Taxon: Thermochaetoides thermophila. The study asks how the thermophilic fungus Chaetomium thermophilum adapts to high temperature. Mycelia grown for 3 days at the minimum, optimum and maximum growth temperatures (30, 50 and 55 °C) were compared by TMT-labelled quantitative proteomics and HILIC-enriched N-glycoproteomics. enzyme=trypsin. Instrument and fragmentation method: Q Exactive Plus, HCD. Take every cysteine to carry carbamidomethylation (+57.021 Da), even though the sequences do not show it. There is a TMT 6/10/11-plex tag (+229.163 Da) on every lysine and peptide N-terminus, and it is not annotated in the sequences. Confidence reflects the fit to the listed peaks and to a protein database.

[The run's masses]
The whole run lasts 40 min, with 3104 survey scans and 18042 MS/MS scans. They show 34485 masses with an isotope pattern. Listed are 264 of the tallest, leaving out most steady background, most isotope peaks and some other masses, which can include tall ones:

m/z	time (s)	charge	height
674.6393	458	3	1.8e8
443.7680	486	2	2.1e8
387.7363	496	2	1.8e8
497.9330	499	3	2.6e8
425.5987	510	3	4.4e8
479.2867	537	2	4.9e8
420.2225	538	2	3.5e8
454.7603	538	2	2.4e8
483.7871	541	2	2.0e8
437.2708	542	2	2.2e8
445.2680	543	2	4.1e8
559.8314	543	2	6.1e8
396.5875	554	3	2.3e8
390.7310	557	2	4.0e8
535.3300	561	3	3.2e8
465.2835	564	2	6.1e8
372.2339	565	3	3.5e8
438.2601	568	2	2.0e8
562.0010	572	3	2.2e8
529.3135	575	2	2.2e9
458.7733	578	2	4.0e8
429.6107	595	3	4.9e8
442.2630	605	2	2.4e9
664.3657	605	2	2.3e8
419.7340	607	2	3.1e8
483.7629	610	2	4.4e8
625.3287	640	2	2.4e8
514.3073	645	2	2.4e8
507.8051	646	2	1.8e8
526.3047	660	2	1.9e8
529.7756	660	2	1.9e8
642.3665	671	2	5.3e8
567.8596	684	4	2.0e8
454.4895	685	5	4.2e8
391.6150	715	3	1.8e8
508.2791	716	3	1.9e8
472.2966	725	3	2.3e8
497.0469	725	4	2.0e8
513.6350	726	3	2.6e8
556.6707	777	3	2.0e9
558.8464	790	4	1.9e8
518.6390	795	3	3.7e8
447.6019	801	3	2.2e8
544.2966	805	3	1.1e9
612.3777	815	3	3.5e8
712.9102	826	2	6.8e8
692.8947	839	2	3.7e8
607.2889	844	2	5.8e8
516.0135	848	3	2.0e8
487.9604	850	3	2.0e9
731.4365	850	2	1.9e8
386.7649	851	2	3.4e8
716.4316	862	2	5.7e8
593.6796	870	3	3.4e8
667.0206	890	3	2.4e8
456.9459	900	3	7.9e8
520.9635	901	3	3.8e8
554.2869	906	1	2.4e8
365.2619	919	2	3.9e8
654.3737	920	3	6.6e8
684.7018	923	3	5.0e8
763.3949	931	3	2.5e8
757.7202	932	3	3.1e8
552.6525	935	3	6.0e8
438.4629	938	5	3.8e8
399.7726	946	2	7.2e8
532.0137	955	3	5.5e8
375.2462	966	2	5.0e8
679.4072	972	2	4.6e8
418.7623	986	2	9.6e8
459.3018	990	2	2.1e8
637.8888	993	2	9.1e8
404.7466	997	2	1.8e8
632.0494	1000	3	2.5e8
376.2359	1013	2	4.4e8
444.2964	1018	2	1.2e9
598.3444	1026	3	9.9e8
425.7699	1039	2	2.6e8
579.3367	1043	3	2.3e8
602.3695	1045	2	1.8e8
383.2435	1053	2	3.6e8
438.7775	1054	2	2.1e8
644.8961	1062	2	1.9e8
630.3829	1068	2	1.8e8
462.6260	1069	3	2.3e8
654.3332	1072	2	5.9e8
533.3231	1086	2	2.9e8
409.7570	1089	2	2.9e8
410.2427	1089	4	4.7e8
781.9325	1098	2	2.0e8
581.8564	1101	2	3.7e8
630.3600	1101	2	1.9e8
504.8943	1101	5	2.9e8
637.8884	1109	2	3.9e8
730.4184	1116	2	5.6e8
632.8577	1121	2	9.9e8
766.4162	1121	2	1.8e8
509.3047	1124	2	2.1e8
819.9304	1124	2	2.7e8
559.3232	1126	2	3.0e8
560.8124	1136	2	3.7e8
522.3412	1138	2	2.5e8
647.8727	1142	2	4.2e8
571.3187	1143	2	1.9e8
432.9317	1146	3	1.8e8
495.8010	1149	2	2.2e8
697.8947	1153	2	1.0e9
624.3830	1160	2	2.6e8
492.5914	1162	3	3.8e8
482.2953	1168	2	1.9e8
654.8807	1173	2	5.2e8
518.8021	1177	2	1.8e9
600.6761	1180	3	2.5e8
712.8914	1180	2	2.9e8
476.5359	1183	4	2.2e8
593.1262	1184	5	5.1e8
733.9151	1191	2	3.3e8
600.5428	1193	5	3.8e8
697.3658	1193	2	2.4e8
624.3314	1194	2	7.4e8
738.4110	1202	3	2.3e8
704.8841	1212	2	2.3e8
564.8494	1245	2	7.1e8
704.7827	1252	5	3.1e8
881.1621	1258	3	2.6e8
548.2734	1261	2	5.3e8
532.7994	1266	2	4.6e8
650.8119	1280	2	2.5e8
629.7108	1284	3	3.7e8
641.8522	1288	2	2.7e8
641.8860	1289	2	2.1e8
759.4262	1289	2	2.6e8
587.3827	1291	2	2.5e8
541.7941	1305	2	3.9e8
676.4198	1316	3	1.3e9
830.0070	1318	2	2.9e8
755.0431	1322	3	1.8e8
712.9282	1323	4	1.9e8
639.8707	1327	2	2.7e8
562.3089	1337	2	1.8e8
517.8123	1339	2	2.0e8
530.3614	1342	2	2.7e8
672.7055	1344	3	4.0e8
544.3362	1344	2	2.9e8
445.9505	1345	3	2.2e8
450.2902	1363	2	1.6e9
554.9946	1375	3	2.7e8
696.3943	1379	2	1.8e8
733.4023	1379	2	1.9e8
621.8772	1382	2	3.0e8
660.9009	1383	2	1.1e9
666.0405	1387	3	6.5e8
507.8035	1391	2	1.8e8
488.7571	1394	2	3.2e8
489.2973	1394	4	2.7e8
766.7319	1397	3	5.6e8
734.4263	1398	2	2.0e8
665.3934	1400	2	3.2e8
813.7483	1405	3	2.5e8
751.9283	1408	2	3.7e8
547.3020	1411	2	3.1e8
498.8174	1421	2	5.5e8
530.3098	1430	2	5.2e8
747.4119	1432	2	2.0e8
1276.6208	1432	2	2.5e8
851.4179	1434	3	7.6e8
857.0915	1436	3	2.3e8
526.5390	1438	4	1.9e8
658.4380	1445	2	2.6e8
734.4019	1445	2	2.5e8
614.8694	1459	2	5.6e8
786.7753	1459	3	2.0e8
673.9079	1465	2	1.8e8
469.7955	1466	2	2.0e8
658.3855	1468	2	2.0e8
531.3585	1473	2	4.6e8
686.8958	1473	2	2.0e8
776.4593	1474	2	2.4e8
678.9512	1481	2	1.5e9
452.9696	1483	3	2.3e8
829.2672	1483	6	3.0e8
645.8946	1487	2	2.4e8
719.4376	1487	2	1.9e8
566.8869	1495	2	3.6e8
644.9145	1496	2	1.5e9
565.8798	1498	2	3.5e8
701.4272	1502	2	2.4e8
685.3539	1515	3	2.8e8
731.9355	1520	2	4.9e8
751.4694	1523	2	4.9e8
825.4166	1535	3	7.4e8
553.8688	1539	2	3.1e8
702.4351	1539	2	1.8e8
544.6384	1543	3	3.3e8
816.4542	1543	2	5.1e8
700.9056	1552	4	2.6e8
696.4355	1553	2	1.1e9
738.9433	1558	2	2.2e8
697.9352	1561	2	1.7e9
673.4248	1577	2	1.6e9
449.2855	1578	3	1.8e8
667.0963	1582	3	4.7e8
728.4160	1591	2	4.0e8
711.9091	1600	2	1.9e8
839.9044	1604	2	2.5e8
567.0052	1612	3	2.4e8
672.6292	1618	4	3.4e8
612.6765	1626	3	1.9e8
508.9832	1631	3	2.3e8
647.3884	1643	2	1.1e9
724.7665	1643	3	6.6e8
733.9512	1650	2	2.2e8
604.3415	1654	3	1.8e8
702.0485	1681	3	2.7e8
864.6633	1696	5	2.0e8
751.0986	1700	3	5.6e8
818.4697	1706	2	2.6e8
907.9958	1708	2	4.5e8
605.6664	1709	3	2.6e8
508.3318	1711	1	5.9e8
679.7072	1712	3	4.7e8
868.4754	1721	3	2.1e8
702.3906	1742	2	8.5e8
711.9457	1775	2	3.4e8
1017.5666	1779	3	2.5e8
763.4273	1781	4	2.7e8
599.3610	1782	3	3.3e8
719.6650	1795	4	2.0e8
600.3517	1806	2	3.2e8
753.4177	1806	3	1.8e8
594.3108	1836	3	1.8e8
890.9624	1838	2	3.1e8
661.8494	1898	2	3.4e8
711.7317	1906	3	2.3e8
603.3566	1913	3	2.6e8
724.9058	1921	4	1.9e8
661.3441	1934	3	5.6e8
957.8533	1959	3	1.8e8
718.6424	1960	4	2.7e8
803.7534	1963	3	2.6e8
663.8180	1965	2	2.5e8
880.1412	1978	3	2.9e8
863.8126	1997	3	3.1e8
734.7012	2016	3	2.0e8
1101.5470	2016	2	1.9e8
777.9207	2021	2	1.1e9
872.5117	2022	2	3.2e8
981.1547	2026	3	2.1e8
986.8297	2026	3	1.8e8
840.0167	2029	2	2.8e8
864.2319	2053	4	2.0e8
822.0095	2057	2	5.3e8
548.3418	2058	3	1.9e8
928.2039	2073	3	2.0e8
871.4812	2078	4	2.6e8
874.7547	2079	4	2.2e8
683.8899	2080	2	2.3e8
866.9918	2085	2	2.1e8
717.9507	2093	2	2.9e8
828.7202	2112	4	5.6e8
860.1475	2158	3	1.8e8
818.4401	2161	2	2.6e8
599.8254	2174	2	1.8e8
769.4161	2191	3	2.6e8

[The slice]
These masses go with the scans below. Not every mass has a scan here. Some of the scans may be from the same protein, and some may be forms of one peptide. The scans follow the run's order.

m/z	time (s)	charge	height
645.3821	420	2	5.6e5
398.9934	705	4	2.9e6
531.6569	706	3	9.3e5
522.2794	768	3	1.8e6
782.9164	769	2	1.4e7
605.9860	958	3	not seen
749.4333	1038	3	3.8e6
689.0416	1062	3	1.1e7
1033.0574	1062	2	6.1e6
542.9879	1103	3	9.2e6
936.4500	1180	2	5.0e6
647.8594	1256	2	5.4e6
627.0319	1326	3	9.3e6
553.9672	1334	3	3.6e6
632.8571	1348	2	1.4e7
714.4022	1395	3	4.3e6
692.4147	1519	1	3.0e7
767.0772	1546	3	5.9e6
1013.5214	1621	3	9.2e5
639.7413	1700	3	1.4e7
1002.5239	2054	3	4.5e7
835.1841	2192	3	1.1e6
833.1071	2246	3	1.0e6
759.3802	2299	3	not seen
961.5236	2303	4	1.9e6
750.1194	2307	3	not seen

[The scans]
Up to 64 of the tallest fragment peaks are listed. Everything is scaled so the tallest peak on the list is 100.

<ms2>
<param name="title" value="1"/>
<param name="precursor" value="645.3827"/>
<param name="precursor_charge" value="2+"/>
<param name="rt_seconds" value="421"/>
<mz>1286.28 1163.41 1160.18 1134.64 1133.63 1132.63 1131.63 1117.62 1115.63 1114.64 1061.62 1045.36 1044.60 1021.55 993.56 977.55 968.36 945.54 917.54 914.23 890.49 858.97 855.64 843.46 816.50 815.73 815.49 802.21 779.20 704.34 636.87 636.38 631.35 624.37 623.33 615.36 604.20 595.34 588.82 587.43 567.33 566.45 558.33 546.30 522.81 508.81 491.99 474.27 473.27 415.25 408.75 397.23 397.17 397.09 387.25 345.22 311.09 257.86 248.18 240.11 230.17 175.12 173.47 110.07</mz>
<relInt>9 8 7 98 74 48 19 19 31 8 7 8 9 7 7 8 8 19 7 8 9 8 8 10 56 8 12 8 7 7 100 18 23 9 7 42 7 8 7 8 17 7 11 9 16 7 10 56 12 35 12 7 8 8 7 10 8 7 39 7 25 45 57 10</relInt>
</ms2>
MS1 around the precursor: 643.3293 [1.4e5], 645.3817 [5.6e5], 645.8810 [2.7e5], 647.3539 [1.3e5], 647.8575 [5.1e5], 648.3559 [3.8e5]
Explained peaks: 175.12 y1; 230.17 whole tag; 345.22 y3; 473.27 b4²⁺; 474.27 y4; 522.81 b5²⁺; 558.33 b6²⁺; 587.43 b1; 636.38 precursor-H2O²⁺; 636.87 precursor-NH3²⁺; 816.50 b3; 917.54 a4; 945.54 b4; 1044.60 b5; 1115.63 b6
Best candidate: KNDEVAR - uncertain
Source protein: Large ribosomal subunit protein bL17m (CTHT_0051970, G0SDJ1, Chaetomium thermophilum), if the peptide is right

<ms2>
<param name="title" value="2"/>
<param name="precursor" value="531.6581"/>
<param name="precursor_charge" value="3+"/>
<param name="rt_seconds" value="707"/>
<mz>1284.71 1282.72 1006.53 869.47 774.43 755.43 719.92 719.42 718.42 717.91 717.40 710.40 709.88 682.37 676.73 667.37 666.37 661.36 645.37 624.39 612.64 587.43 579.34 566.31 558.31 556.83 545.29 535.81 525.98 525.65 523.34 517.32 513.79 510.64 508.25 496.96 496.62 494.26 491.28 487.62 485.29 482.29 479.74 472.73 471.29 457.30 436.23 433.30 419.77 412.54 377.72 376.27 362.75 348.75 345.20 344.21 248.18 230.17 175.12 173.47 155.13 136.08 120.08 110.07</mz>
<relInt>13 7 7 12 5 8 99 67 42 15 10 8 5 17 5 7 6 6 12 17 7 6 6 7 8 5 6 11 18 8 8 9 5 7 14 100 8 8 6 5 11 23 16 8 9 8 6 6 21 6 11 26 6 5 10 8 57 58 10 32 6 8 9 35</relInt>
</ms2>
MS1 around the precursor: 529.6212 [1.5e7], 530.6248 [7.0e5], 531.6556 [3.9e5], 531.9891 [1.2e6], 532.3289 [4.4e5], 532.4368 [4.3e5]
Explained peaks: 110.07 imm(H); 120.08 imm(F); 230.17 whole tag; 362.75 b2²⁺; 376.27 y1; 419.77 b3²⁺; 485.29 b4²⁺; 523.34 y2; 525.65 precursor-H2O³⁺; 525.98 precursor-NH3³⁺; 535.81 b5²⁺; 587.43 b1; 624.39 y3; 755.43 y4; 869.47 y5; 1006.53 y6
Best candidate: KHNMTFK - probable
Source protein: Trehalase (CTHT_0062430, G0SE50, Chaetomium thermophilum)

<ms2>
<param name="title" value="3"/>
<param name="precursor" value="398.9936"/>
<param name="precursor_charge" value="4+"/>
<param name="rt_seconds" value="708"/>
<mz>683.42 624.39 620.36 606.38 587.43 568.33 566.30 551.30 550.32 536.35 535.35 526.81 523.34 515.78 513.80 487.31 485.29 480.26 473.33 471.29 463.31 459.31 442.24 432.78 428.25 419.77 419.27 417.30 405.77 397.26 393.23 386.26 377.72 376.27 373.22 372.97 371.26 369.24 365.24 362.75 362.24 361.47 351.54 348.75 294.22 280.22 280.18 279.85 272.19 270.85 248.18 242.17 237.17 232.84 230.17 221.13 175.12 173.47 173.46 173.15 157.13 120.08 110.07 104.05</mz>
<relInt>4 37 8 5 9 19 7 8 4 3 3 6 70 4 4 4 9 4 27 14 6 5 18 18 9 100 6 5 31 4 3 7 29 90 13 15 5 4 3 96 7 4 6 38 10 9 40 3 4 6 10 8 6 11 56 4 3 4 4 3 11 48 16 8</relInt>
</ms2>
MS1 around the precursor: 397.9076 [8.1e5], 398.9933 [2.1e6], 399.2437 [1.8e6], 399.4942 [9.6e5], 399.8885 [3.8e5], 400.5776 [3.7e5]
Same neutral mass as scan 2, in a different charge state and at about the same time. Recurring here: that scan's b1, b2²⁺, b3²⁺, b4²⁺, y1, y2 and y3.
Explained peaks: 104.05 imm(M); 110.07 imm(H); 120.08 imm(F); 230.17 whole tag; 242.17 b2³⁺; 280.18 b3³⁺; 294.22 b1²⁺; 362.75 b2²⁺; 376.27 y1; 419.77 b3²⁺; 485.29 b4²⁺; 523.34 y2; 526.81 b5-H2O²⁺; 587.43 b1; 606.38 y3-H2O; 624.39 y3
Best candidate: KHNMTFK - secure
Source protein: Trehalase (CTHT_0062430, G0SE50, Chaetomium thermophilum)

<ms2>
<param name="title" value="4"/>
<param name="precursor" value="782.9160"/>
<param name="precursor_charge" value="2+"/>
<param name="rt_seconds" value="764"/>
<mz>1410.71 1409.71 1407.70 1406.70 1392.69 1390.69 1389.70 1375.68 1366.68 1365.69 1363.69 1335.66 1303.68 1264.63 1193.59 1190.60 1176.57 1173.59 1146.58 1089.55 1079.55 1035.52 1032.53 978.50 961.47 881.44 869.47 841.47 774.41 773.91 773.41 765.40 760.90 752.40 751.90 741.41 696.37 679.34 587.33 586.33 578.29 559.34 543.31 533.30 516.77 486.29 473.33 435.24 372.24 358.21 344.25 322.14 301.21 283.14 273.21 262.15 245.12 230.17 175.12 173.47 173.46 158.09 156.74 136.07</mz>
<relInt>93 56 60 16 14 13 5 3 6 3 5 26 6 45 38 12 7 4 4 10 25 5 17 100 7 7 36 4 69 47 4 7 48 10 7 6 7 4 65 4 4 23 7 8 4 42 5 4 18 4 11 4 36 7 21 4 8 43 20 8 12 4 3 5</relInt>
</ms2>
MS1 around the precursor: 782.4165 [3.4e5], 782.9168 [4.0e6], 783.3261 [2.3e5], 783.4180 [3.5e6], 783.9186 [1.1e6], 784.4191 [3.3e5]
Explained peaks: 136.07 imm(Y); 158.09 y1-NH3; 175.12 y1; 230.17 whole tag; 245.12 y2-NH3; 262.15 y2; 273.21 a1; 283.14 internal PGQ; 301.21 b1; 322.14 internal YGT; 344.25 a2; 358.21 y3-NH3; 372.24 b2; 486.29 b3; 533.30 y5; 559.34 a4; 587.33 b4; 679.34 y6-NH3; 696.37 y6; 741.41 b6; 773.91 precursor-H2O²⁺; 774.41 precursor-NH3²⁺; 841.47 a7; 869.47 b7; 881.44 y8; 961.47 y9-NH3; 978.50 y9; 1032.53 b8; 1079.55 y10; 1089.55 b9; 1190.60 b10; 1193.59 y11; 1264.63 y12; 1303.68 b11
Best candidate: AANTPGQYGTLSR - secure
Source protein: Uncharacterized protein (CTHT_0007650, G0RYR7, Chaetomium thermophilum)

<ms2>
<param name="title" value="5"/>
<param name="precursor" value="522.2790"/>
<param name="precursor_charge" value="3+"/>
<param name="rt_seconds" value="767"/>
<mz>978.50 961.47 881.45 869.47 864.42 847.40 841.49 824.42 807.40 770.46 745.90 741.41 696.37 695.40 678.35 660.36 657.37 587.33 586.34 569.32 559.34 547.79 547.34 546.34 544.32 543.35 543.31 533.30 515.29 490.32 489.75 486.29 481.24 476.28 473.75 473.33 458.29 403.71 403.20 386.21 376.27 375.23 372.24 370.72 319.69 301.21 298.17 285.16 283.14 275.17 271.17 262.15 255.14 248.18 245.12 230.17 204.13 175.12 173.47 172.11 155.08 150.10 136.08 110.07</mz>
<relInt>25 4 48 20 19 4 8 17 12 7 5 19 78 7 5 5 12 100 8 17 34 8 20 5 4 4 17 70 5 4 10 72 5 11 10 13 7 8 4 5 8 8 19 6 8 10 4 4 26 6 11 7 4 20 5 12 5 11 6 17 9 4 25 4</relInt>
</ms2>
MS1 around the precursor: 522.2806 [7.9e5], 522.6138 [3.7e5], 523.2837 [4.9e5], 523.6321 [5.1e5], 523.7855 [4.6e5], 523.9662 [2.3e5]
The same neutral mass as scan 4, in a different charge state and at about the same time. Shared peaks include that scan's b6, b7, y1, y2, y5, y6, y8 and y9.
Explained peaks: 136.08 imm(Y); 155.08 internal PG; 175.12 y1; 230.17 whole tag; 245.12 y2-NH3; 262.15 y2; 283.14 internal PGQ; 301.21 b1; 372.24 b2; 375.23 y3; 403.71 y7-H2O²⁺; 458.29 a3; 476.28 y4; 481.24 y9-NH3²⁺; 486.29 b3; 489.75 y9²⁺; 533.30 y5; 559.34 a4; 569.32 b4-H2O; 587.33 b4; 678.35 y6-H2O; 696.37 y6; 741.41 b6; 807.40 y7-NH3; 824.42 y7; 864.42 y8-NH3; 869.47 b7; 881.45 y8; 961.47 y9-NH3; 978.50 y9
Best candidate: AANTPGQYGTLSR - secure
Source protein: Uncharacterized protein (CTHT_0007650, G0RYR7, Chaetomium thermophilum)

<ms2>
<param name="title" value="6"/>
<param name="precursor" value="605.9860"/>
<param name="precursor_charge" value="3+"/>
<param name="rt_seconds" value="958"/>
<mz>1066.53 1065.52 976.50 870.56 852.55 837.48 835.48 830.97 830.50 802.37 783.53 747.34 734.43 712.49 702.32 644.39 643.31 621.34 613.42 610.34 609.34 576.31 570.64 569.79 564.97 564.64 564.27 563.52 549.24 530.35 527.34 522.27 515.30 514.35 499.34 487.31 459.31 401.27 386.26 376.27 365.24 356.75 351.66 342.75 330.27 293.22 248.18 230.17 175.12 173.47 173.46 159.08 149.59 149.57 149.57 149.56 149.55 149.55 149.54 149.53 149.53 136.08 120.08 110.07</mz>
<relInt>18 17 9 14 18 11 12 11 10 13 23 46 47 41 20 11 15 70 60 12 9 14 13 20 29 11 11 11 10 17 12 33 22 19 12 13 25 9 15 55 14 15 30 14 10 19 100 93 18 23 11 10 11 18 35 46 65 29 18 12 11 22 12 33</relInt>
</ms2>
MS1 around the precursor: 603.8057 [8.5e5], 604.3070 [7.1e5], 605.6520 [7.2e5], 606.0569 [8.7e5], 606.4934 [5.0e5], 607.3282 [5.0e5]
Explained peaks: nothing assigned
Best candidate: no confident match

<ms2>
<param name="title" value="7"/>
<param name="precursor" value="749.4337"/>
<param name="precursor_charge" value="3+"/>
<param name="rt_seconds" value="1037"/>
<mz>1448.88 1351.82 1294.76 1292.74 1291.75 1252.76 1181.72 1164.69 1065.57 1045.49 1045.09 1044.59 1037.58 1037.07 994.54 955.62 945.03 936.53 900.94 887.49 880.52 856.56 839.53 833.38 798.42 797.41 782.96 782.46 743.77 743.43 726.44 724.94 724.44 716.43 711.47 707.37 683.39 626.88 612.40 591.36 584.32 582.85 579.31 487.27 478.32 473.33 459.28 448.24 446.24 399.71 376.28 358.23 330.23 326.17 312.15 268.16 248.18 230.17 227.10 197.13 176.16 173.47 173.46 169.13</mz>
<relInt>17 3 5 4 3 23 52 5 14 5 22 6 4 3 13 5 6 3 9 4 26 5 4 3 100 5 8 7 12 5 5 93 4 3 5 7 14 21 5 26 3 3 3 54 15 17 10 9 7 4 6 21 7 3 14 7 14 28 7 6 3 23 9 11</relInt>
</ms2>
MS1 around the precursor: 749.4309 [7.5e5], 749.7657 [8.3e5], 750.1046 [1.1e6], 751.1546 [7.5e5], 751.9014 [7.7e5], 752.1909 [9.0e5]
Explained peaks: 169.13 internal PV-CO; 197.13 internal PV; 227.10 internal EP; 230.17 whole tag; 268.16 internal PVA; 312.15 internal PVD; 326.17 internal EPV; 330.23 a1; 358.23 b1; 376.28 y1; 459.28 a2; 473.33 y2; 478.32 y6²⁺; 487.27 b2; 579.31 internal PVDPVA; 582.85 y8-NH3²⁺; 584.32 b3; 591.36 y8²⁺; 612.40 y3-NH3; 626.88 y9²⁺; 683.39 b4; 711.47 y4-NH3; 716.43 y11-NH3²⁺; 724.94 y11²⁺; 743.43 precursor-H2O³⁺; 743.77 precursor-H2O³⁺ 13C; 782.46 y12²⁺; 782.96 y12²⁺ 13C; 798.42 b5; 839.53 y5-NH3; 856.56 y5; 880.52 y14²⁺; 887.49 b14²⁺; 936.53 y15-NH3²⁺; 955.62 y6; 994.54 b7; 1037.58 a8; 1065.57 b8; 1164.69 y8-NH3; 1181.72 y8; 1252.76 y9; 1351.82 y10; 1448.88 y11
Best candidate: QEPVDPVAPEVQVRPK - secure
Source protein: Uncharacterized protein (CTHT_0039320, G0S3Y5, Chaetomium thermophilum)

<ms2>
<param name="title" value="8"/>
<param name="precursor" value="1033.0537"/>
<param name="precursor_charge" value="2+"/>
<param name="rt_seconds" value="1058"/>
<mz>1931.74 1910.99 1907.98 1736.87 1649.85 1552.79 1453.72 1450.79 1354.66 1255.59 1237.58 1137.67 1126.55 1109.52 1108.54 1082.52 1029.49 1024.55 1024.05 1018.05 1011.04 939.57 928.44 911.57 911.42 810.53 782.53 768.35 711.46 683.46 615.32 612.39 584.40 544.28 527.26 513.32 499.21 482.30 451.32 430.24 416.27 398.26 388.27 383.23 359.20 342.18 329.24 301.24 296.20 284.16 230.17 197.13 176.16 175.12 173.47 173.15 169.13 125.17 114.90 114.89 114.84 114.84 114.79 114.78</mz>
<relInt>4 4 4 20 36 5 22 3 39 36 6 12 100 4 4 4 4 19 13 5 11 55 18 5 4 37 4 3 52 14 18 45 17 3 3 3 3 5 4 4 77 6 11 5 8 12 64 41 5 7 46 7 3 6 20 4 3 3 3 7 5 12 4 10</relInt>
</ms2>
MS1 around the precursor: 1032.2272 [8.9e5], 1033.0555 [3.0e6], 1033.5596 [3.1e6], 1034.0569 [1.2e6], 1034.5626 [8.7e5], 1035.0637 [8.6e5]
Explained peaks: 169.13 internal PV-CO; 175.12 y1; 197.13 internal PV; 230.17 whole tag; 284.16 internal SPV; 296.20 internal PVV; 301.24 a1; 329.24 b1; 342.18 y3-NH3; 359.20 y3; 383.23 internal SPVV; 388.27 a2; 398.26 b2-H2O; 416.27 b2; 430.24 y4; 499.21 internal PSEAN; 513.32 b3; 527.26 y5-NH3; 544.28 y5; 584.40 a4; 612.39 b4; 615.32 y6; 683.46 a5; 711.46 b5; 782.53 a6; 810.53 b6; 911.42 y9-NH3; 911.57 a7; 928.44 y9; 939.57 b7; 1024.05 precursor-H2O²⁺; 1024.55 precursor-H2O²⁺ 13C; 1029.49 y10; 1108.54 y11-H2O; 1109.52 y11-NH3; 1126.55 y11; 1137.67 b9; 1237.58 y12-H2O; 1255.59 y12; 1354.66 y13; 1450.79 b12; 1453.72 y14; 1552.79 y15; 1649.85 y16; 1736.87 y17
Best candidate: VSPVVVEPTPSEANAPSR - secure
Source protein: Uncharacterized protein (CTHT_0039320, G0S3Y5, Chaetomium thermophilum)

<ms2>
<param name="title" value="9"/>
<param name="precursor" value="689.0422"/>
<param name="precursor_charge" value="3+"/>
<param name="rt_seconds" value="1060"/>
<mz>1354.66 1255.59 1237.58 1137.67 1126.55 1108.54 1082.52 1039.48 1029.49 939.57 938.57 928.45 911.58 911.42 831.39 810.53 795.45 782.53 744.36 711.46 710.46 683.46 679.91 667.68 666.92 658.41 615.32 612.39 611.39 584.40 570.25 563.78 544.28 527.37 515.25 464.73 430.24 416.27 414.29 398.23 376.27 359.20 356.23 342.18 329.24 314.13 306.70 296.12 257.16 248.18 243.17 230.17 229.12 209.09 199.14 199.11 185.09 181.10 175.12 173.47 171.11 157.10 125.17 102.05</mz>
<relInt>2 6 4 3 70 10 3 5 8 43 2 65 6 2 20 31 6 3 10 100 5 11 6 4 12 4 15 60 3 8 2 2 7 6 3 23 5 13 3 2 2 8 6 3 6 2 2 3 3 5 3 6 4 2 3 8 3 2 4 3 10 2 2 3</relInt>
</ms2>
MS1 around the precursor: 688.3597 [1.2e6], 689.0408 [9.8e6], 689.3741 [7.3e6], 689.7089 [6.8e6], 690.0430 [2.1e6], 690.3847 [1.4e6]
Same neutral mass as scan 8, in a different charge state and at about the same time. Recurring here: that scan's y4, y5, y6, y9, y10, y11, y12 and y13.
Explained peaks: 102.05 imm(E); 157.10 internal SP-CO; 171.11 internal PT-CO; 175.12 y1; 181.10 internal PT-H2O; 185.09 internal SP; 199.11 internal PT; 199.14 internal VV; 229.12 internal VE; 230.17 whole tag; 296.12 internal PSE-H2O; 314.13 internal PSE; 329.24 b1; 342.18 y3-NH3; 359.20 y3; 416.27 b2; 430.24 y4; 464.73 y9²⁺; 515.25 y10²⁺; 544.28 y5; 563.78 y11²⁺; 570.25 internal PSEANA; 584.40 a4; 612.39 b4; 615.32 y6; 683.46 a5; 711.46 b5; 744.36 y7; 782.53 a6; 810.53 b6; 831.39 y8; 911.42 y9-NH3; 911.58 a7; 928.45 y9; 939.57 b7; 1029.49 y10; 1108.54 y11-H2O; 1126.55 y11; 1137.67 b9; 1237.58 y12-H2O; 1255.59 y12; 1354.66 y13
Best candidate: VSPVVVEPTPSEANAPSR - secure
Source protein: Uncharacterized protein (CTHT_0039320, G0S3Y5, Chaetomium thermophilum)

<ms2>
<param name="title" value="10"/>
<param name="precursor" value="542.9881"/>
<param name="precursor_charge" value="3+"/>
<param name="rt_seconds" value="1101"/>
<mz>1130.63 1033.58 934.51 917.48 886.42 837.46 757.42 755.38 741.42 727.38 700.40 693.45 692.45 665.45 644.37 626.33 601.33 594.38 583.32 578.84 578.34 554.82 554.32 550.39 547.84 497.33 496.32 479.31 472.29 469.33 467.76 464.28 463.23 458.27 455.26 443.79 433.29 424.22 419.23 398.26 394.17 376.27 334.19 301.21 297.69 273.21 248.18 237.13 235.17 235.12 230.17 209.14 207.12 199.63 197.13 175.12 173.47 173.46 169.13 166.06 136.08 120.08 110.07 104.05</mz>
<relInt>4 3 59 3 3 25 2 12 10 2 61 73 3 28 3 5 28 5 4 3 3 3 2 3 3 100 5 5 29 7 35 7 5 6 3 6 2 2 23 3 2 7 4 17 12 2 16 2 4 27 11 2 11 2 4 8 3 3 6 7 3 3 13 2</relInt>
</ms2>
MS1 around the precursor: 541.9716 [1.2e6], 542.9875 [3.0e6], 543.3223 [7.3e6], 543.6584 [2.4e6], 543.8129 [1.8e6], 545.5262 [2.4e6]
Explained peaks: 110.07 imm(H); 169.13 internal PV-CO; 175.12 y1; 197.13 internal PV; 207.12 internal PH-CO; 209.14 internal HV-CO; 230.17 whole tag; 235.12 internal PH; 237.13 internal HV; 273.21 a1; 301.21 b1; 334.19 internal VPH; 398.26 b2; 419.23 y7²⁺; 455.26 y4-NH3; 463.23 internal PHVE; 464.28 b7²⁺; 467.76 y8²⁺; 469.33 a3; 472.29 y4; 497.33 b3; 578.34 b9²⁺; 578.84 b9²⁺ 13C; 583.32 y5-H2O; 594.38 b4; 601.33 y5; 665.45 a5; 693.45 b5; 700.40 y6; 837.46 y7; 917.48 y8-NH3; 934.51 y8; 1033.58 y9; 1130.63 y10
Best candidate: APVPVPHVEPLSR - secure
Source protein: Uncharacterized protein (CTHT_0039320, G0S3Y5, Chaetomium thermophilum)

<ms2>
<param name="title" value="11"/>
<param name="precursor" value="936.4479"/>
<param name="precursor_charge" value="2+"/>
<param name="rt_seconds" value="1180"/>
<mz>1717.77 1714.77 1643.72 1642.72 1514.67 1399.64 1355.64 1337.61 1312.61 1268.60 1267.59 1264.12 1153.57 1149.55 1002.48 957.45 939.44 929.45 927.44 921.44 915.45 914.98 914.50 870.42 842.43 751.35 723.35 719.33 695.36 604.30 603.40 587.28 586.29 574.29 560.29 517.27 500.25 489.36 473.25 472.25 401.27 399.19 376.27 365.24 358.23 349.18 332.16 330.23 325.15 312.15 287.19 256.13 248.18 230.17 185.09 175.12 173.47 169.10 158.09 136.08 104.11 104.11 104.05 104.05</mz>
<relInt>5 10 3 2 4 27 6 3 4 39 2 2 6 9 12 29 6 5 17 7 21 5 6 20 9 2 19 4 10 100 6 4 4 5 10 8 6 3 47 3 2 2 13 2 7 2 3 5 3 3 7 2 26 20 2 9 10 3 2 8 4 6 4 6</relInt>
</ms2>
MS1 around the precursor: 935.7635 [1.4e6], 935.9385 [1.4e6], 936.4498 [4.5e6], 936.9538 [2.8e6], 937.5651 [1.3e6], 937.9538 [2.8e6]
Explained peaks: 136.08 imm(Y); 158.09 y1-NH3; 169.10 internal PA; 175.12 y1; 185.09 internal SP; 230.17 whole tag; 256.13 internal SPA; 287.19 b1; 312.15 internal PVD; 330.23 a2; 332.16 y3-NH3; 349.18 y3; 358.23 b2; 399.19 internal SPVD; 473.25 b3; 500.25 y5-NH3; 517.27 y5; 560.29 b4; 586.29 y6-H2O; 587.28 y6-NH3; 604.30 y6; 695.36 a5; 719.33 y7; 723.35 b5; 842.43 a6; 870.42 b6; 915.45 y9; 927.44 precursor-H2O²⁺; 929.45 a7; 939.44 b7-H2O; 957.45 b7; 1002.48 y10; 1149.55 y11; 1153.57 b9; 1268.60 b10; 1312.61 y12; 1337.61 b11-H2O; 1355.64 b11; 1399.64 y13; 1514.67 y14
Best candidate: GADSYFSPVDSPASSR - secure
Source protein: Uncharacterized protein (CTHT_0019780, G0S360, Chaetomium thermophilum)

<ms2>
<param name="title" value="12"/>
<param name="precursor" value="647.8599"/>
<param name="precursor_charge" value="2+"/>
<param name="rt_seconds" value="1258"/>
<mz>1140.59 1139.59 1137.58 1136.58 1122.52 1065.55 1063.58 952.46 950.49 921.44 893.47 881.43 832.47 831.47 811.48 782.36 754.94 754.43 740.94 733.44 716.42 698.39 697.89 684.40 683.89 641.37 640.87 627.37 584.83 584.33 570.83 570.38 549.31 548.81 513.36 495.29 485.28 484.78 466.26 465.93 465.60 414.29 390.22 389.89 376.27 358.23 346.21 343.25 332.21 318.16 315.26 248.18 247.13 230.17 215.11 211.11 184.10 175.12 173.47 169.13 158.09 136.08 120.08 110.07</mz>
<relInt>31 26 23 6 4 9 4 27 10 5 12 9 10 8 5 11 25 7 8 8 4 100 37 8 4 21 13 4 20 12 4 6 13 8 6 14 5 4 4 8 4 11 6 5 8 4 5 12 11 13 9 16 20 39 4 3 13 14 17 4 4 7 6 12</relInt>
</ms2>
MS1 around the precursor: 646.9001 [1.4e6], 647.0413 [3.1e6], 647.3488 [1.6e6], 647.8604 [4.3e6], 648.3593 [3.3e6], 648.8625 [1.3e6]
Explained peaks: 136.08 imm(Y); 158.09 y1-NH3; 175.12 y1; 215.11 y2-NH3; 230.17 whole tag; 315.26 a1; 343.25 b1; 414.29 b2; 513.36 b3; 570.38 b4; 733.44 b5; 782.36 y7; 881.43 y8; 893.47 b6; 950.49 b7; 952.46 y9; 1063.58 b8
Best candidate: IAVGYCGLGR - secure
Source protein: LEM-like domain-containing protein (CTHT_0059670, G0SET8, Chaetomium thermophilum)

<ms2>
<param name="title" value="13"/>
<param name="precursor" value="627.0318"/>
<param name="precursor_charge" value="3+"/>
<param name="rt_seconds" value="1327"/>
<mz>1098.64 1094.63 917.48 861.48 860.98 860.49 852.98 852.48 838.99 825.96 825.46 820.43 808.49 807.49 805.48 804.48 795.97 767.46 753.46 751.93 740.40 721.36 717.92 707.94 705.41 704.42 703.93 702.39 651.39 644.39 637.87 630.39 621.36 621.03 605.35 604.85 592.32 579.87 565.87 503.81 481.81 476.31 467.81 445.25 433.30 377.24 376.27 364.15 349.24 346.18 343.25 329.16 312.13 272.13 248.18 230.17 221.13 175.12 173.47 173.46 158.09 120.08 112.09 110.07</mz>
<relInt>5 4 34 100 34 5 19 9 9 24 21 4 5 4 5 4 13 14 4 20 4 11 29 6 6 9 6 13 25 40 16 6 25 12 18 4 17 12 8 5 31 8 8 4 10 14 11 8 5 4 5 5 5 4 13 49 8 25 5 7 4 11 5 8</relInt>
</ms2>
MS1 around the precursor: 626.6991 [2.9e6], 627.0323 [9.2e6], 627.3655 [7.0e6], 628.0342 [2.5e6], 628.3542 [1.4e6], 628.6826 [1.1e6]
Explained peaks: 112.09 imm(R-NH3); 120.08 imm(F); 158.09 y1-NH3; 175.12 y1; 230.17 whole tag; 272.13 y2-NH3; 329.16 y3-NH3; 346.18 y3; 349.24 a1; 377.24 b1; 445.25 y4; 476.31 b2; 481.81 b4²⁺; 579.87 b6²⁺; 592.32 y5; 605.35 b3; 621.03 precursor-H2O³⁺; 621.36 precursor-NH3³⁺; 637.87 y9²⁺; 644.39 b7²⁺; 702.39 y10²⁺; 717.92 b8²⁺; 721.36 y6; 751.93 y11²⁺; 767.46 b9²⁺; 795.97 b10²⁺; 820.43 y7; 917.48 y8
Best candidate: FVEKPVEFVGNR - secure
Source protein: Mannose-1-phosphate guanyltransferase (CTHT_0042260, G0SAH0, Chaetomium thermophilum)

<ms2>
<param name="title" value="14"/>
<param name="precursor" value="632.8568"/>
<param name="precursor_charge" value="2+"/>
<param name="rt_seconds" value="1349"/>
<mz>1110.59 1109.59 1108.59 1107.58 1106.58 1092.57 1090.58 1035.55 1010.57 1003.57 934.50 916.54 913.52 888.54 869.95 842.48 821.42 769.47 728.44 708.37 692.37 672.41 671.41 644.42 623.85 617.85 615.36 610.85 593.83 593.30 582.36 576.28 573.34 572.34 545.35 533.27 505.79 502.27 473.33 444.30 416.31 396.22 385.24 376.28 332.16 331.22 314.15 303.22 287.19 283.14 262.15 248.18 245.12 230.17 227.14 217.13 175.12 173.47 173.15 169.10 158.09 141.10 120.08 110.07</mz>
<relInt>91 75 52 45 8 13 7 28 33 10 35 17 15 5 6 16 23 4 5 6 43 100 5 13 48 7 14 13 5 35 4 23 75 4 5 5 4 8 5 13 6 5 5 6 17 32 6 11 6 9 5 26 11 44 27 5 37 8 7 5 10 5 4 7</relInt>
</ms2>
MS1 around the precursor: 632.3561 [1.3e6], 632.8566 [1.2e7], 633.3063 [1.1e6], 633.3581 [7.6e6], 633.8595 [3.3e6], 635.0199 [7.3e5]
Explained peaks: 120.08 imm(F); 158.09 y1-NH3; 175.12 y1; 230.17 whole tag; 245.12 y2-NH3; 262.15 y2; 303.22 a1; 331.22 b1; 332.16 y3-NH3; 416.31 a2; 444.30 b2; 545.35 a3; 573.34 b3; 576.28 y5-NH3; 593.30 y5; 623.85 precursor-H2O²⁺; 644.42 a4; 672.41 b4; 692.37 y6; 769.47 b5; 821.42 y7; 888.54 a6; 916.54 b6; 934.50 y8; 1003.57 b7
Best candidate: TIEVPFSSR - secure
Source protein: LEM-like domain-containing protein (CTHT_0059670, G0SET8, Chaetomium thermophilum)

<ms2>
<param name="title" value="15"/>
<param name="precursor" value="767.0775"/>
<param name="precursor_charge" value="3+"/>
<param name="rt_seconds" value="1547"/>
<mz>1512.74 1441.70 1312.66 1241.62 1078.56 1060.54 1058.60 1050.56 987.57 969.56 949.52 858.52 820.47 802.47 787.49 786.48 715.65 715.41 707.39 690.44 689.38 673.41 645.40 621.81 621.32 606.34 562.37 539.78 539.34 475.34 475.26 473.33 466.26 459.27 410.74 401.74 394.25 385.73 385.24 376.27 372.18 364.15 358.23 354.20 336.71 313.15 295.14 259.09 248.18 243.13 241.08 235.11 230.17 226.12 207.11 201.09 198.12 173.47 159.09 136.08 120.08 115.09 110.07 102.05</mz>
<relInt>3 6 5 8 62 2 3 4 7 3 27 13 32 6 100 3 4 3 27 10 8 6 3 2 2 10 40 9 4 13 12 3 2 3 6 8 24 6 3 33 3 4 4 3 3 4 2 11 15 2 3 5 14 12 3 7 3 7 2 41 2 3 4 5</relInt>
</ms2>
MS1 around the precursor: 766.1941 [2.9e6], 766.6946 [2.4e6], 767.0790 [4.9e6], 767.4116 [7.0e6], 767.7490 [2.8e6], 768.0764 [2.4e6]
Explained peaks: 102.05 imm(E); 120.08 imm(F); 136.08 imm(Y); 198.12 internal PQ-CO; 201.09 internal AE; 207.11 internal YA-CO; 226.12 internal PQ; 230.17 whole tag; 235.11 internal YA; 241.08 internal EE-H2O; 243.13 internal IE; 259.09 internal EE; 295.14 internal PQS-H2O; 313.15 internal PQS; 336.71 y4-H2O²⁺; 358.23 b1; 364.15 internal EYA; 372.18 internal IEE; 376.27 y1; 385.24 y5-H2O²⁺; 385.73 y5-NH3²⁺; 394.25 y5²⁺; 459.27 b2; 475.34 y2; 562.37 y3; 606.34 b3; 673.41 y4-NH3; 689.38 b4-H2O; 690.44 y4; 707.39 b4; 787.49 y5; 802.47 b5-H2O; 820.47 b5; 858.52 y6; 949.52 b6; 969.56 y7-H2O; 987.57 y7; 1050.56 a7; 1058.60 y8; 1060.54 b7-H2O; 1078.56 b7; 1241.62 b8; 1312.66 b9; 1441.70 b10; 1512.74 b11
Best candidate: QTFTIEEYAEAPQSVK - secure
Source protein: General negative regulator of transcription subunit 1 (CTHT_0042750, G0SAL9, Chaetomium thermophilum)

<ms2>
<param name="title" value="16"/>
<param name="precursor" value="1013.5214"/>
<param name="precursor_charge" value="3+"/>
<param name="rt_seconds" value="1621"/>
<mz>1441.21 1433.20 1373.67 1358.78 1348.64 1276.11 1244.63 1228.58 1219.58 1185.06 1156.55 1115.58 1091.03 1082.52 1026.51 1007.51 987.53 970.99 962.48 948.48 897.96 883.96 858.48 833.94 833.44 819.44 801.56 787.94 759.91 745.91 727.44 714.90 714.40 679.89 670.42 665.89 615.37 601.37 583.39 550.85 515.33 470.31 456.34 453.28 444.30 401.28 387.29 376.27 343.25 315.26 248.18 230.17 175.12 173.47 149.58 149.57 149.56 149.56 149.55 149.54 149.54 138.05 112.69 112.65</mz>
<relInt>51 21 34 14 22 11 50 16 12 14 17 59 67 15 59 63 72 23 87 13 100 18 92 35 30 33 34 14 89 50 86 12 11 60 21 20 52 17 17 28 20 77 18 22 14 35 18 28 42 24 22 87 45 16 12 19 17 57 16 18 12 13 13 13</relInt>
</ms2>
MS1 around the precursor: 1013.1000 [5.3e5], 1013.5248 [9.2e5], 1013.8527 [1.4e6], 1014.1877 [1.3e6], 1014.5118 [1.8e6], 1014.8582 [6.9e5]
Explained peaks: 175.12 y1; 230.17 whole tag; 315.26 a1; 343.25 b1; 401.28 b3²⁺; 444.30 b2; 453.28 y4-NH3; 470.31 y4; 515.33 b5²⁺; 550.85 b6²⁺; 583.39 y5; 615.37 b7²⁺; 670.42 y6; 679.89 b8²⁺; 727.44 y7; 759.91 b9²⁺; 801.56 b3; 833.44 b10²⁺; 833.94 b10²⁺ 13C; 858.48 y8; 897.96 b11²⁺; 962.48 b12²⁺; 987.53 y9; 1007.51 precursor-H2O³⁺; 1026.51 b13²⁺; 1082.52 b14-NH3²⁺; 1091.03 b14²⁺; 1115.58 y10; 1156.55 b15²⁺; 1185.06 b16²⁺; 1219.58 b17-H2O²⁺; 1228.58 b17²⁺; 1244.63 y11; 1276.11 b18-H2O²⁺; 1348.64 y21²⁺; 1358.78 b8; 1373.67 y12
Best candidate: ITKPMAEECFEEQEMGSLPVVR - probable
Source protein: Uncharacterized protein (CTHT_0039320, G0S3Y5, Chaetomium thermophilum)

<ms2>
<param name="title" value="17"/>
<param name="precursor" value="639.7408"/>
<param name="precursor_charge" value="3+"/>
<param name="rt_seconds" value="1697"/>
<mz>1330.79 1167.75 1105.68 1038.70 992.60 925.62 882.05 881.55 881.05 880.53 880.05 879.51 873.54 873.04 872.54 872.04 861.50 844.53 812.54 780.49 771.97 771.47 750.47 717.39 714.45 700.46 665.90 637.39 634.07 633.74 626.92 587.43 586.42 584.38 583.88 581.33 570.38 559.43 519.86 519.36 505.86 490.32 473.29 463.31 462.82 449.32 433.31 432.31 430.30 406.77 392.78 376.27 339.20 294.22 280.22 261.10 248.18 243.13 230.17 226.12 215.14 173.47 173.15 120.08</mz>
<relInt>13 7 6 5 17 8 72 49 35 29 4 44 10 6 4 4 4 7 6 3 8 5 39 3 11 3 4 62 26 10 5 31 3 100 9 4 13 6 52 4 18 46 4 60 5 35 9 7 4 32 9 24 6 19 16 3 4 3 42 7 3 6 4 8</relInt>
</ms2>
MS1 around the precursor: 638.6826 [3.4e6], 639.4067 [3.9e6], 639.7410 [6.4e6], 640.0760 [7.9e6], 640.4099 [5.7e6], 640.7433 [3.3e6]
Explained peaks: 120.08 imm(F); 215.14 internal IE-CO; 226.12 internal PQ; 230.17 whole tag; 243.13 internal IE; 294.22 b1²⁺; 339.20 internal PQL; 376.27 y1; 406.77 b3²⁺; 463.31 b4²⁺; 473.29 y2-NH3; 490.32 y2; 519.86 b5²⁺; 559.43 a1; 581.33 internal PQLIE; 584.38 b6²⁺; 587.43 b1; 633.74 precursor-H2O³⁺; 634.07 precursor-NH3³⁺; 637.39 y3; 665.90 y9²⁺; 714.45 b8²⁺; 750.47 y4; 771.47 b9²⁺; 771.97 b9²⁺ 13C; 812.54 b3; 861.50 y5-H2O; 879.51 y5; 925.62 b4; 992.60 y6; 1038.70 b5; 1105.68 y7; 1167.75 b6; 1330.79 y9
Best candidate: KPQLIELFNK - secure
Source protein: LEM-like domain-containing protein (CTHT_0059670, G0SET8, Chaetomium thermophilum)

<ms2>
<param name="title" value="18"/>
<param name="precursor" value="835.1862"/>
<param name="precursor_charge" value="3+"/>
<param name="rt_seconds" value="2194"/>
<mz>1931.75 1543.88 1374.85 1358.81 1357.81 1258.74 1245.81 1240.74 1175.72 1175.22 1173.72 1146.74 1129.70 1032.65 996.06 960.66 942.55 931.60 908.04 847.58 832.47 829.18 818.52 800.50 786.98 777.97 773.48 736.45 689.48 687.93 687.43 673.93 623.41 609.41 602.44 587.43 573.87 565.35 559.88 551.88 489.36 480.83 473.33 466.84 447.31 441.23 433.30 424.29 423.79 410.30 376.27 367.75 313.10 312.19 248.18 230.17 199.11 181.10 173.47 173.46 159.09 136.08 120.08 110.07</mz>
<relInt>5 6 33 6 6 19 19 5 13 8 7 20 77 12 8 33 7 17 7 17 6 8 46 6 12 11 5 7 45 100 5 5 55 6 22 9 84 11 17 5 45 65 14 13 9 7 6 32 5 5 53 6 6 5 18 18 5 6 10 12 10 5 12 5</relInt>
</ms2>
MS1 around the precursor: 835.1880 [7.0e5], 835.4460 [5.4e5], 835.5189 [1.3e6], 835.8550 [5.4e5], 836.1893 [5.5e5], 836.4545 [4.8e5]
Explained peaks: 120.08 imm(F); 159.09 imm(W); 181.10 internal PT-H2O; 199.11 internal PT; 230.17 whole tag; 312.19 internal PTL; 367.75 b2²⁺; 376.27 y1; 424.29 b3²⁺; 441.23 internal EPTL; 480.83 b4²⁺; 489.36 y2; 565.35 y8²⁺; 573.87 b5²⁺; 587.43 b1; 602.44 y3; 623.41 b6²⁺; 687.93 b7²⁺; 689.48 y4; 736.45 b8²⁺; 777.97 b9-H2O²⁺; 786.98 b9²⁺; 800.50 y5-H2O; 818.52 y5; 829.18 precursor-H2O³⁺; 847.58 b3; 908.04 b11²⁺; 931.60 y6; 942.55 b12-H2O²⁺; 960.66 b4; 1032.65 y7; 1129.70 y8; 1146.74 b5; 1245.81 b6; 1258.74 y9; 1357.81 y10; 1358.81 y10 13C; 1374.85 b7; 1543.88 y11
Best candidate: KFLIWVEPTLESLLK - secure
Source protein: Trehalase (CTHT_0062430, G0SE50, Chaetomium thermophilum)

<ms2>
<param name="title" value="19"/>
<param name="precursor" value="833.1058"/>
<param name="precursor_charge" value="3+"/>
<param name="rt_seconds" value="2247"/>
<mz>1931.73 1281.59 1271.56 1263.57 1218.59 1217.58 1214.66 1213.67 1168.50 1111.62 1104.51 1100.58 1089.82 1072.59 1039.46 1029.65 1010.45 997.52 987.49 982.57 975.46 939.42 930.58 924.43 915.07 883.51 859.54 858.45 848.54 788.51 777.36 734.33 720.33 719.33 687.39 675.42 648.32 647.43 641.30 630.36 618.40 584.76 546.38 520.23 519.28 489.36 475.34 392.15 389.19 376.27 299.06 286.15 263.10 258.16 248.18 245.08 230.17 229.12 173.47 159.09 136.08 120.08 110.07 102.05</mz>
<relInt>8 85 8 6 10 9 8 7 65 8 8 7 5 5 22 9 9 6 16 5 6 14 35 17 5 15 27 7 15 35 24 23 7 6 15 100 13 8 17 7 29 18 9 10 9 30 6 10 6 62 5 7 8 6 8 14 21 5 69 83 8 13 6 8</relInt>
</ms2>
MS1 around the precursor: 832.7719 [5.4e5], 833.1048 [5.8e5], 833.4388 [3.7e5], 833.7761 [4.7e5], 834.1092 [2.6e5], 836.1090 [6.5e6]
Explained peaks: 102.05 imm(E); 120.08 imm(F); 159.09 imm(W); 230.17 whole tag; 245.08 internal DE; 258.16 internal WV-CO; 263.10 internal FD; 286.15 internal WV; 376.27 y1; 392.15 internal EFD; 489.36 y2; 519.28 b3; 618.40 y3; 648.32 b4; 675.42 y4; 777.36 b5; 788.51 y5; 859.54 y6; 924.43 b6; 930.58 y7; 975.46 b7-CH4SO; 1029.65 y8; 1039.46 b7; 1104.51 b8-CH4SO; 1168.50 b8; 1217.58 b9-CH4SO; 1218.59 b9-CH4SO 13C; 1263.57 b9-H2O; 1281.59 b9
Best candidate: M(ox)AAEEFDELWVAAIGEIK with an M+1 precursor - secure
Source protein: LEM-like domain-containing protein (CTHT_0059670, G0SET8, Chaetomium thermophilum)

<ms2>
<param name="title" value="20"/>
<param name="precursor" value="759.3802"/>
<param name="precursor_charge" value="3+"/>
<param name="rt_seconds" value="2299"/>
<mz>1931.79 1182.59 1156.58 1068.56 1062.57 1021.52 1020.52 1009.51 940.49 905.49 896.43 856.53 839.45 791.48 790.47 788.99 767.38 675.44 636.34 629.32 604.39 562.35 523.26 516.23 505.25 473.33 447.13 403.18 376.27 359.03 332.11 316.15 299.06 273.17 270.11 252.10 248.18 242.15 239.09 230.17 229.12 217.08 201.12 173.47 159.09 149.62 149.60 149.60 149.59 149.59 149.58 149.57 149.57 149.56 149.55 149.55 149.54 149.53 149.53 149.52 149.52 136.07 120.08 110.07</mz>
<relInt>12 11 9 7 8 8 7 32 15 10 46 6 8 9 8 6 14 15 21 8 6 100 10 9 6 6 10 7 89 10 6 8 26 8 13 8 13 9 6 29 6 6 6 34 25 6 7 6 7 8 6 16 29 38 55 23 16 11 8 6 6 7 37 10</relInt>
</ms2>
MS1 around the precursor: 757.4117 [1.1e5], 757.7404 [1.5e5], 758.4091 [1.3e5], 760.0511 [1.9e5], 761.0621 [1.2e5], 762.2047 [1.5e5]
Explained peaks: nothing assigned
Best candidate: unknown

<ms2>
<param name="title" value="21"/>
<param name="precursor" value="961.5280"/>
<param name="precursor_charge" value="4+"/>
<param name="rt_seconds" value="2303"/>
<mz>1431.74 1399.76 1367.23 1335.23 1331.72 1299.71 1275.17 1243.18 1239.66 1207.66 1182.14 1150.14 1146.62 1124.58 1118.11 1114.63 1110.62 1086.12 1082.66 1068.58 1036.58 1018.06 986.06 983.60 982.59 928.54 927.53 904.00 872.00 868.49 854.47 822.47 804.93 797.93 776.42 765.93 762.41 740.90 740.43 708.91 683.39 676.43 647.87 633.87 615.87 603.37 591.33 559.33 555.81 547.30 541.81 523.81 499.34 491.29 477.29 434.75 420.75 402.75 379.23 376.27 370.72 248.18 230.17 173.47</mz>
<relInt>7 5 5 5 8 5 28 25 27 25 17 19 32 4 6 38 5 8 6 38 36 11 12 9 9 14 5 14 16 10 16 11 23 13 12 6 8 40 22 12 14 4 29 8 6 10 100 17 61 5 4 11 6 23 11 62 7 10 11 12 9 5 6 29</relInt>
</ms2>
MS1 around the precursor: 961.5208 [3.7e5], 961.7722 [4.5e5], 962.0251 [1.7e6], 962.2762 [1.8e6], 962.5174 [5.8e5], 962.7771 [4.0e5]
Explained peaks: 230.17 whole tag; 370.72 b4²⁺; 376.27 y1; 434.75 b5²⁺; 491.29 b6²⁺; 547.30 b7-NH3²⁺; 555.81 b7²⁺; 591.33 b8²⁺; 603.37 b3; 647.87 b9²⁺; 676.43 b4-CH4SO; 683.39 b10²⁺; 740.43 b4; 740.90 b11²⁺; 762.41 y10²⁺; 765.93 y11-CH4SO²⁺; 776.42 b12²⁺; 797.93 y11²⁺; 804.93 b13²⁺; 854.47 b14²⁺; 868.49 b5; 872.00 y13-CH4SO²⁺; 904.00 y13²⁺; 927.53 y6-CH4SO; 986.06 y15-CH4SO²⁺; 1018.06 y15²⁺; 1068.58 b18²⁺; 1086.12 y17-CH4SO²⁺; 1110.62 b7; 1114.63 y18-CH4SO²⁺; 1118.11 y17²⁺; 1146.62 y18²⁺; 1150.14 y19-CH4SO²⁺; 1182.14 y19²⁺; 1207.66 y20-CH4SO²⁺; 1239.66 y20²⁺; 1243.18 y21-CH4SO²⁺; 1275.17 y21²⁺; 1299.71 y22-CH4SO²⁺; 1331.72 y22²⁺; 1335.23 y23-CH4SO²⁺; 1367.23 y23²⁺; 1399.76 y24-CH4SO²⁺; 1431.74 y24²⁺
Best candidate: M(ox)ILHQIEALADAGVTDIVLAVNYRPEIM(ox)EK - secure
Source protein: Mannose-1-phosphate guanyltransferase (CTHT_0042260, G0SAH0, Chaetomium thermophilum)

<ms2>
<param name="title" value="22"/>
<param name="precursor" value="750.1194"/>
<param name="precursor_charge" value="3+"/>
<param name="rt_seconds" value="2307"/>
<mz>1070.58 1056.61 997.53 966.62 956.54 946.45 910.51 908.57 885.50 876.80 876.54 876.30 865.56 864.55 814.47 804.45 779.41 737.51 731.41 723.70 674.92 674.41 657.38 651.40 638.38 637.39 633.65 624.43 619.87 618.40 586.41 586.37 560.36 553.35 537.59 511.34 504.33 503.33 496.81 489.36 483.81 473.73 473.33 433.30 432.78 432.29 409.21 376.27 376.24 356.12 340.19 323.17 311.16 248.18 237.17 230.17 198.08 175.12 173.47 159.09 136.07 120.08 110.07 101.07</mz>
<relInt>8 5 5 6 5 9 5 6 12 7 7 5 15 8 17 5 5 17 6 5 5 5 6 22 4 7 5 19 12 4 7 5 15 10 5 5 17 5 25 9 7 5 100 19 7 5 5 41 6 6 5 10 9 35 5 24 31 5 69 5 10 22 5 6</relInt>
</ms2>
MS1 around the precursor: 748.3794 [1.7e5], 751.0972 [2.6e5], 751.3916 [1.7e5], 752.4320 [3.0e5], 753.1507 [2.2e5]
Explained peaks: 101.07 imm(Q); 110.07 imm(H); 159.09 imm(W); 230.17 whole tag; 237.17 y2²⁺; 376.24 b5²⁺; 376.27 y1; 432.78 b6²⁺; 473.33 y2; 496.81 b7²⁺; 553.35 b8²⁺; 586.41 y3; 619.87 y8-H2O²⁺; 638.38 b4; 674.41 b10²⁺; 674.92 b10²⁺ 13C; 864.55 b6
Best candidate: TVHALLQILEEWLPK - probable
Source protein: General negative regulator of transcription subunit 1 (CTHT_0042750, G0SAL9, Chaetomium thermophilum)
Probable co-eluting peptide: APIILQTSQGGAAYFAGK (3+, m/z 751.10): 433.30 y2; 504.33 y3; 511.34 b3; 624.43 b4; 651.40 y4; 737.51 b5; 814.47 y5; 885.50 y6; 956.54 y7; 966.62 b7; 1070.58 y9

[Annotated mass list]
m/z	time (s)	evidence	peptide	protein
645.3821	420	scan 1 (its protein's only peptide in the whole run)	KNDEVAR (uncertain)	Large ribosomal subunit protein bL17m (G0SDJ1), if the peptide is right (rests on one peptide)
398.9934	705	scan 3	KHNMTFK	Trehalase (G0SE50)
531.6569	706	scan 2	KHNMTFK	Trehalase (G0SE50)
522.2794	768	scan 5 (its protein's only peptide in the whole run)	AANTPGQYGTLSR	Uncharacterized protein (G0RYR7) (rests on one peptide)
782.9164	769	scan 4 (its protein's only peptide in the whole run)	AANTPGQYGTLSR	Uncharacterized protein (G0RYR7) (rests on one peptide)
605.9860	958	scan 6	unassigned	-
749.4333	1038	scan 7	QEPVDPVAPEVQVRPK	Uncharacterized protein (G0S3Y5)
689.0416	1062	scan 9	VSPVVVEPTPSEANAPSR	Uncharacterized protein (G0S3Y5)
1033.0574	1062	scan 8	VSPVVVEPTPSEANAPSR	Uncharacterized protein (G0S3Y5)
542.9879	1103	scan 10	APVPVPHVEPLSR	Uncharacterized protein (G0S3Y5)
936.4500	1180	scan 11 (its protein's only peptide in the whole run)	GADSYFSPVDSPASSR	Uncharacterized protein (G0S360) (rests on one peptide)
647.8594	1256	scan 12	IAVGYCGLGR	LEM-like domain-containing protein (G0SET8)
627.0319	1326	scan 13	FVEKPVEFVGNR	Mannose-1-phosphate guanyltransferase (G0SAH0)
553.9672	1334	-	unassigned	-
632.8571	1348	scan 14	TIEVPFSSR	LEM-like domain-containing protein (G0SET8)
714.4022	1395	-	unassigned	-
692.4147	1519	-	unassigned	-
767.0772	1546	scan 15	QTFTIEEYAEAPQSVK	General negative regulator of transcription subunit 1 (G0SAL9)
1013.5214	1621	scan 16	ITKPMAEECFEEQEMGSLPVVR	Uncharacterized protein (G0S3Y5)
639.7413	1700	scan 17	KPQLIELFNK	LEM-like domain-containing protein (G0SET8)
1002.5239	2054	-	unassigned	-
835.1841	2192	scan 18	KFLIWVEPTLESLLK	Trehalase (G0SE50)
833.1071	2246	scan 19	M(ox)AAEEFDELWVAAIGEIK with an M+1 precursor	LEM-like domain-containing protein (G0SET8)
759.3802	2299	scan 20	unassigned	-
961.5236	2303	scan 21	M(ox)ILHQIEALADAGVTDIVLAVNYRPEIM(ox)EK	Mannose-1-phosphate guanyltransferase (G0SAH0)
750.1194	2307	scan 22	TVHALLQILEEWLPK	General negative regulator of transcription subunit 1 (G0SAL9)

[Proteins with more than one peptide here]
- Scans 2, 3 and 18: 2 peptides of Trehalase (CTHT_0062430, G0SE50, Chaetomium thermophilum). These scans cover residues 95-109 and 435-441 of its 756 residues.
- Scans 7, 8, 9, 10 and 16: 4 peptides of Uncharacterized protein (CTHT_0039320, G0S3Y5, Chaetomium thermophilum). These scans cover residues 359-376, 978-993, 1094-1106 and 1127-1148 of its 1262 residues.
- Scans 12, 14, 17 and 19: 4 peptides of LEM-like domain-containing protein (CTHT_0059670, G0SET8, Chaetomium thermophilum). These scans cover residues 41-50, 276-284, 363-372 and 517-534 of its 766 residues.
- Scans 13 and 21: 2 peptides of Mannose-1-phosphate guanyltransferase (CTHT_0042260, G0SAH0, Chaetomium thermophilum). These scans cover residues 33-62 and 160-171 of its 364 residues.
- Scans 15 and 22: 2 peptides of General negative regulator of transcription subunit 1 (CTHT_0042750, G0SAL9, Chaetomium thermophilum). These scans cover residues 435-450 and 655-669 of its 2193 residues.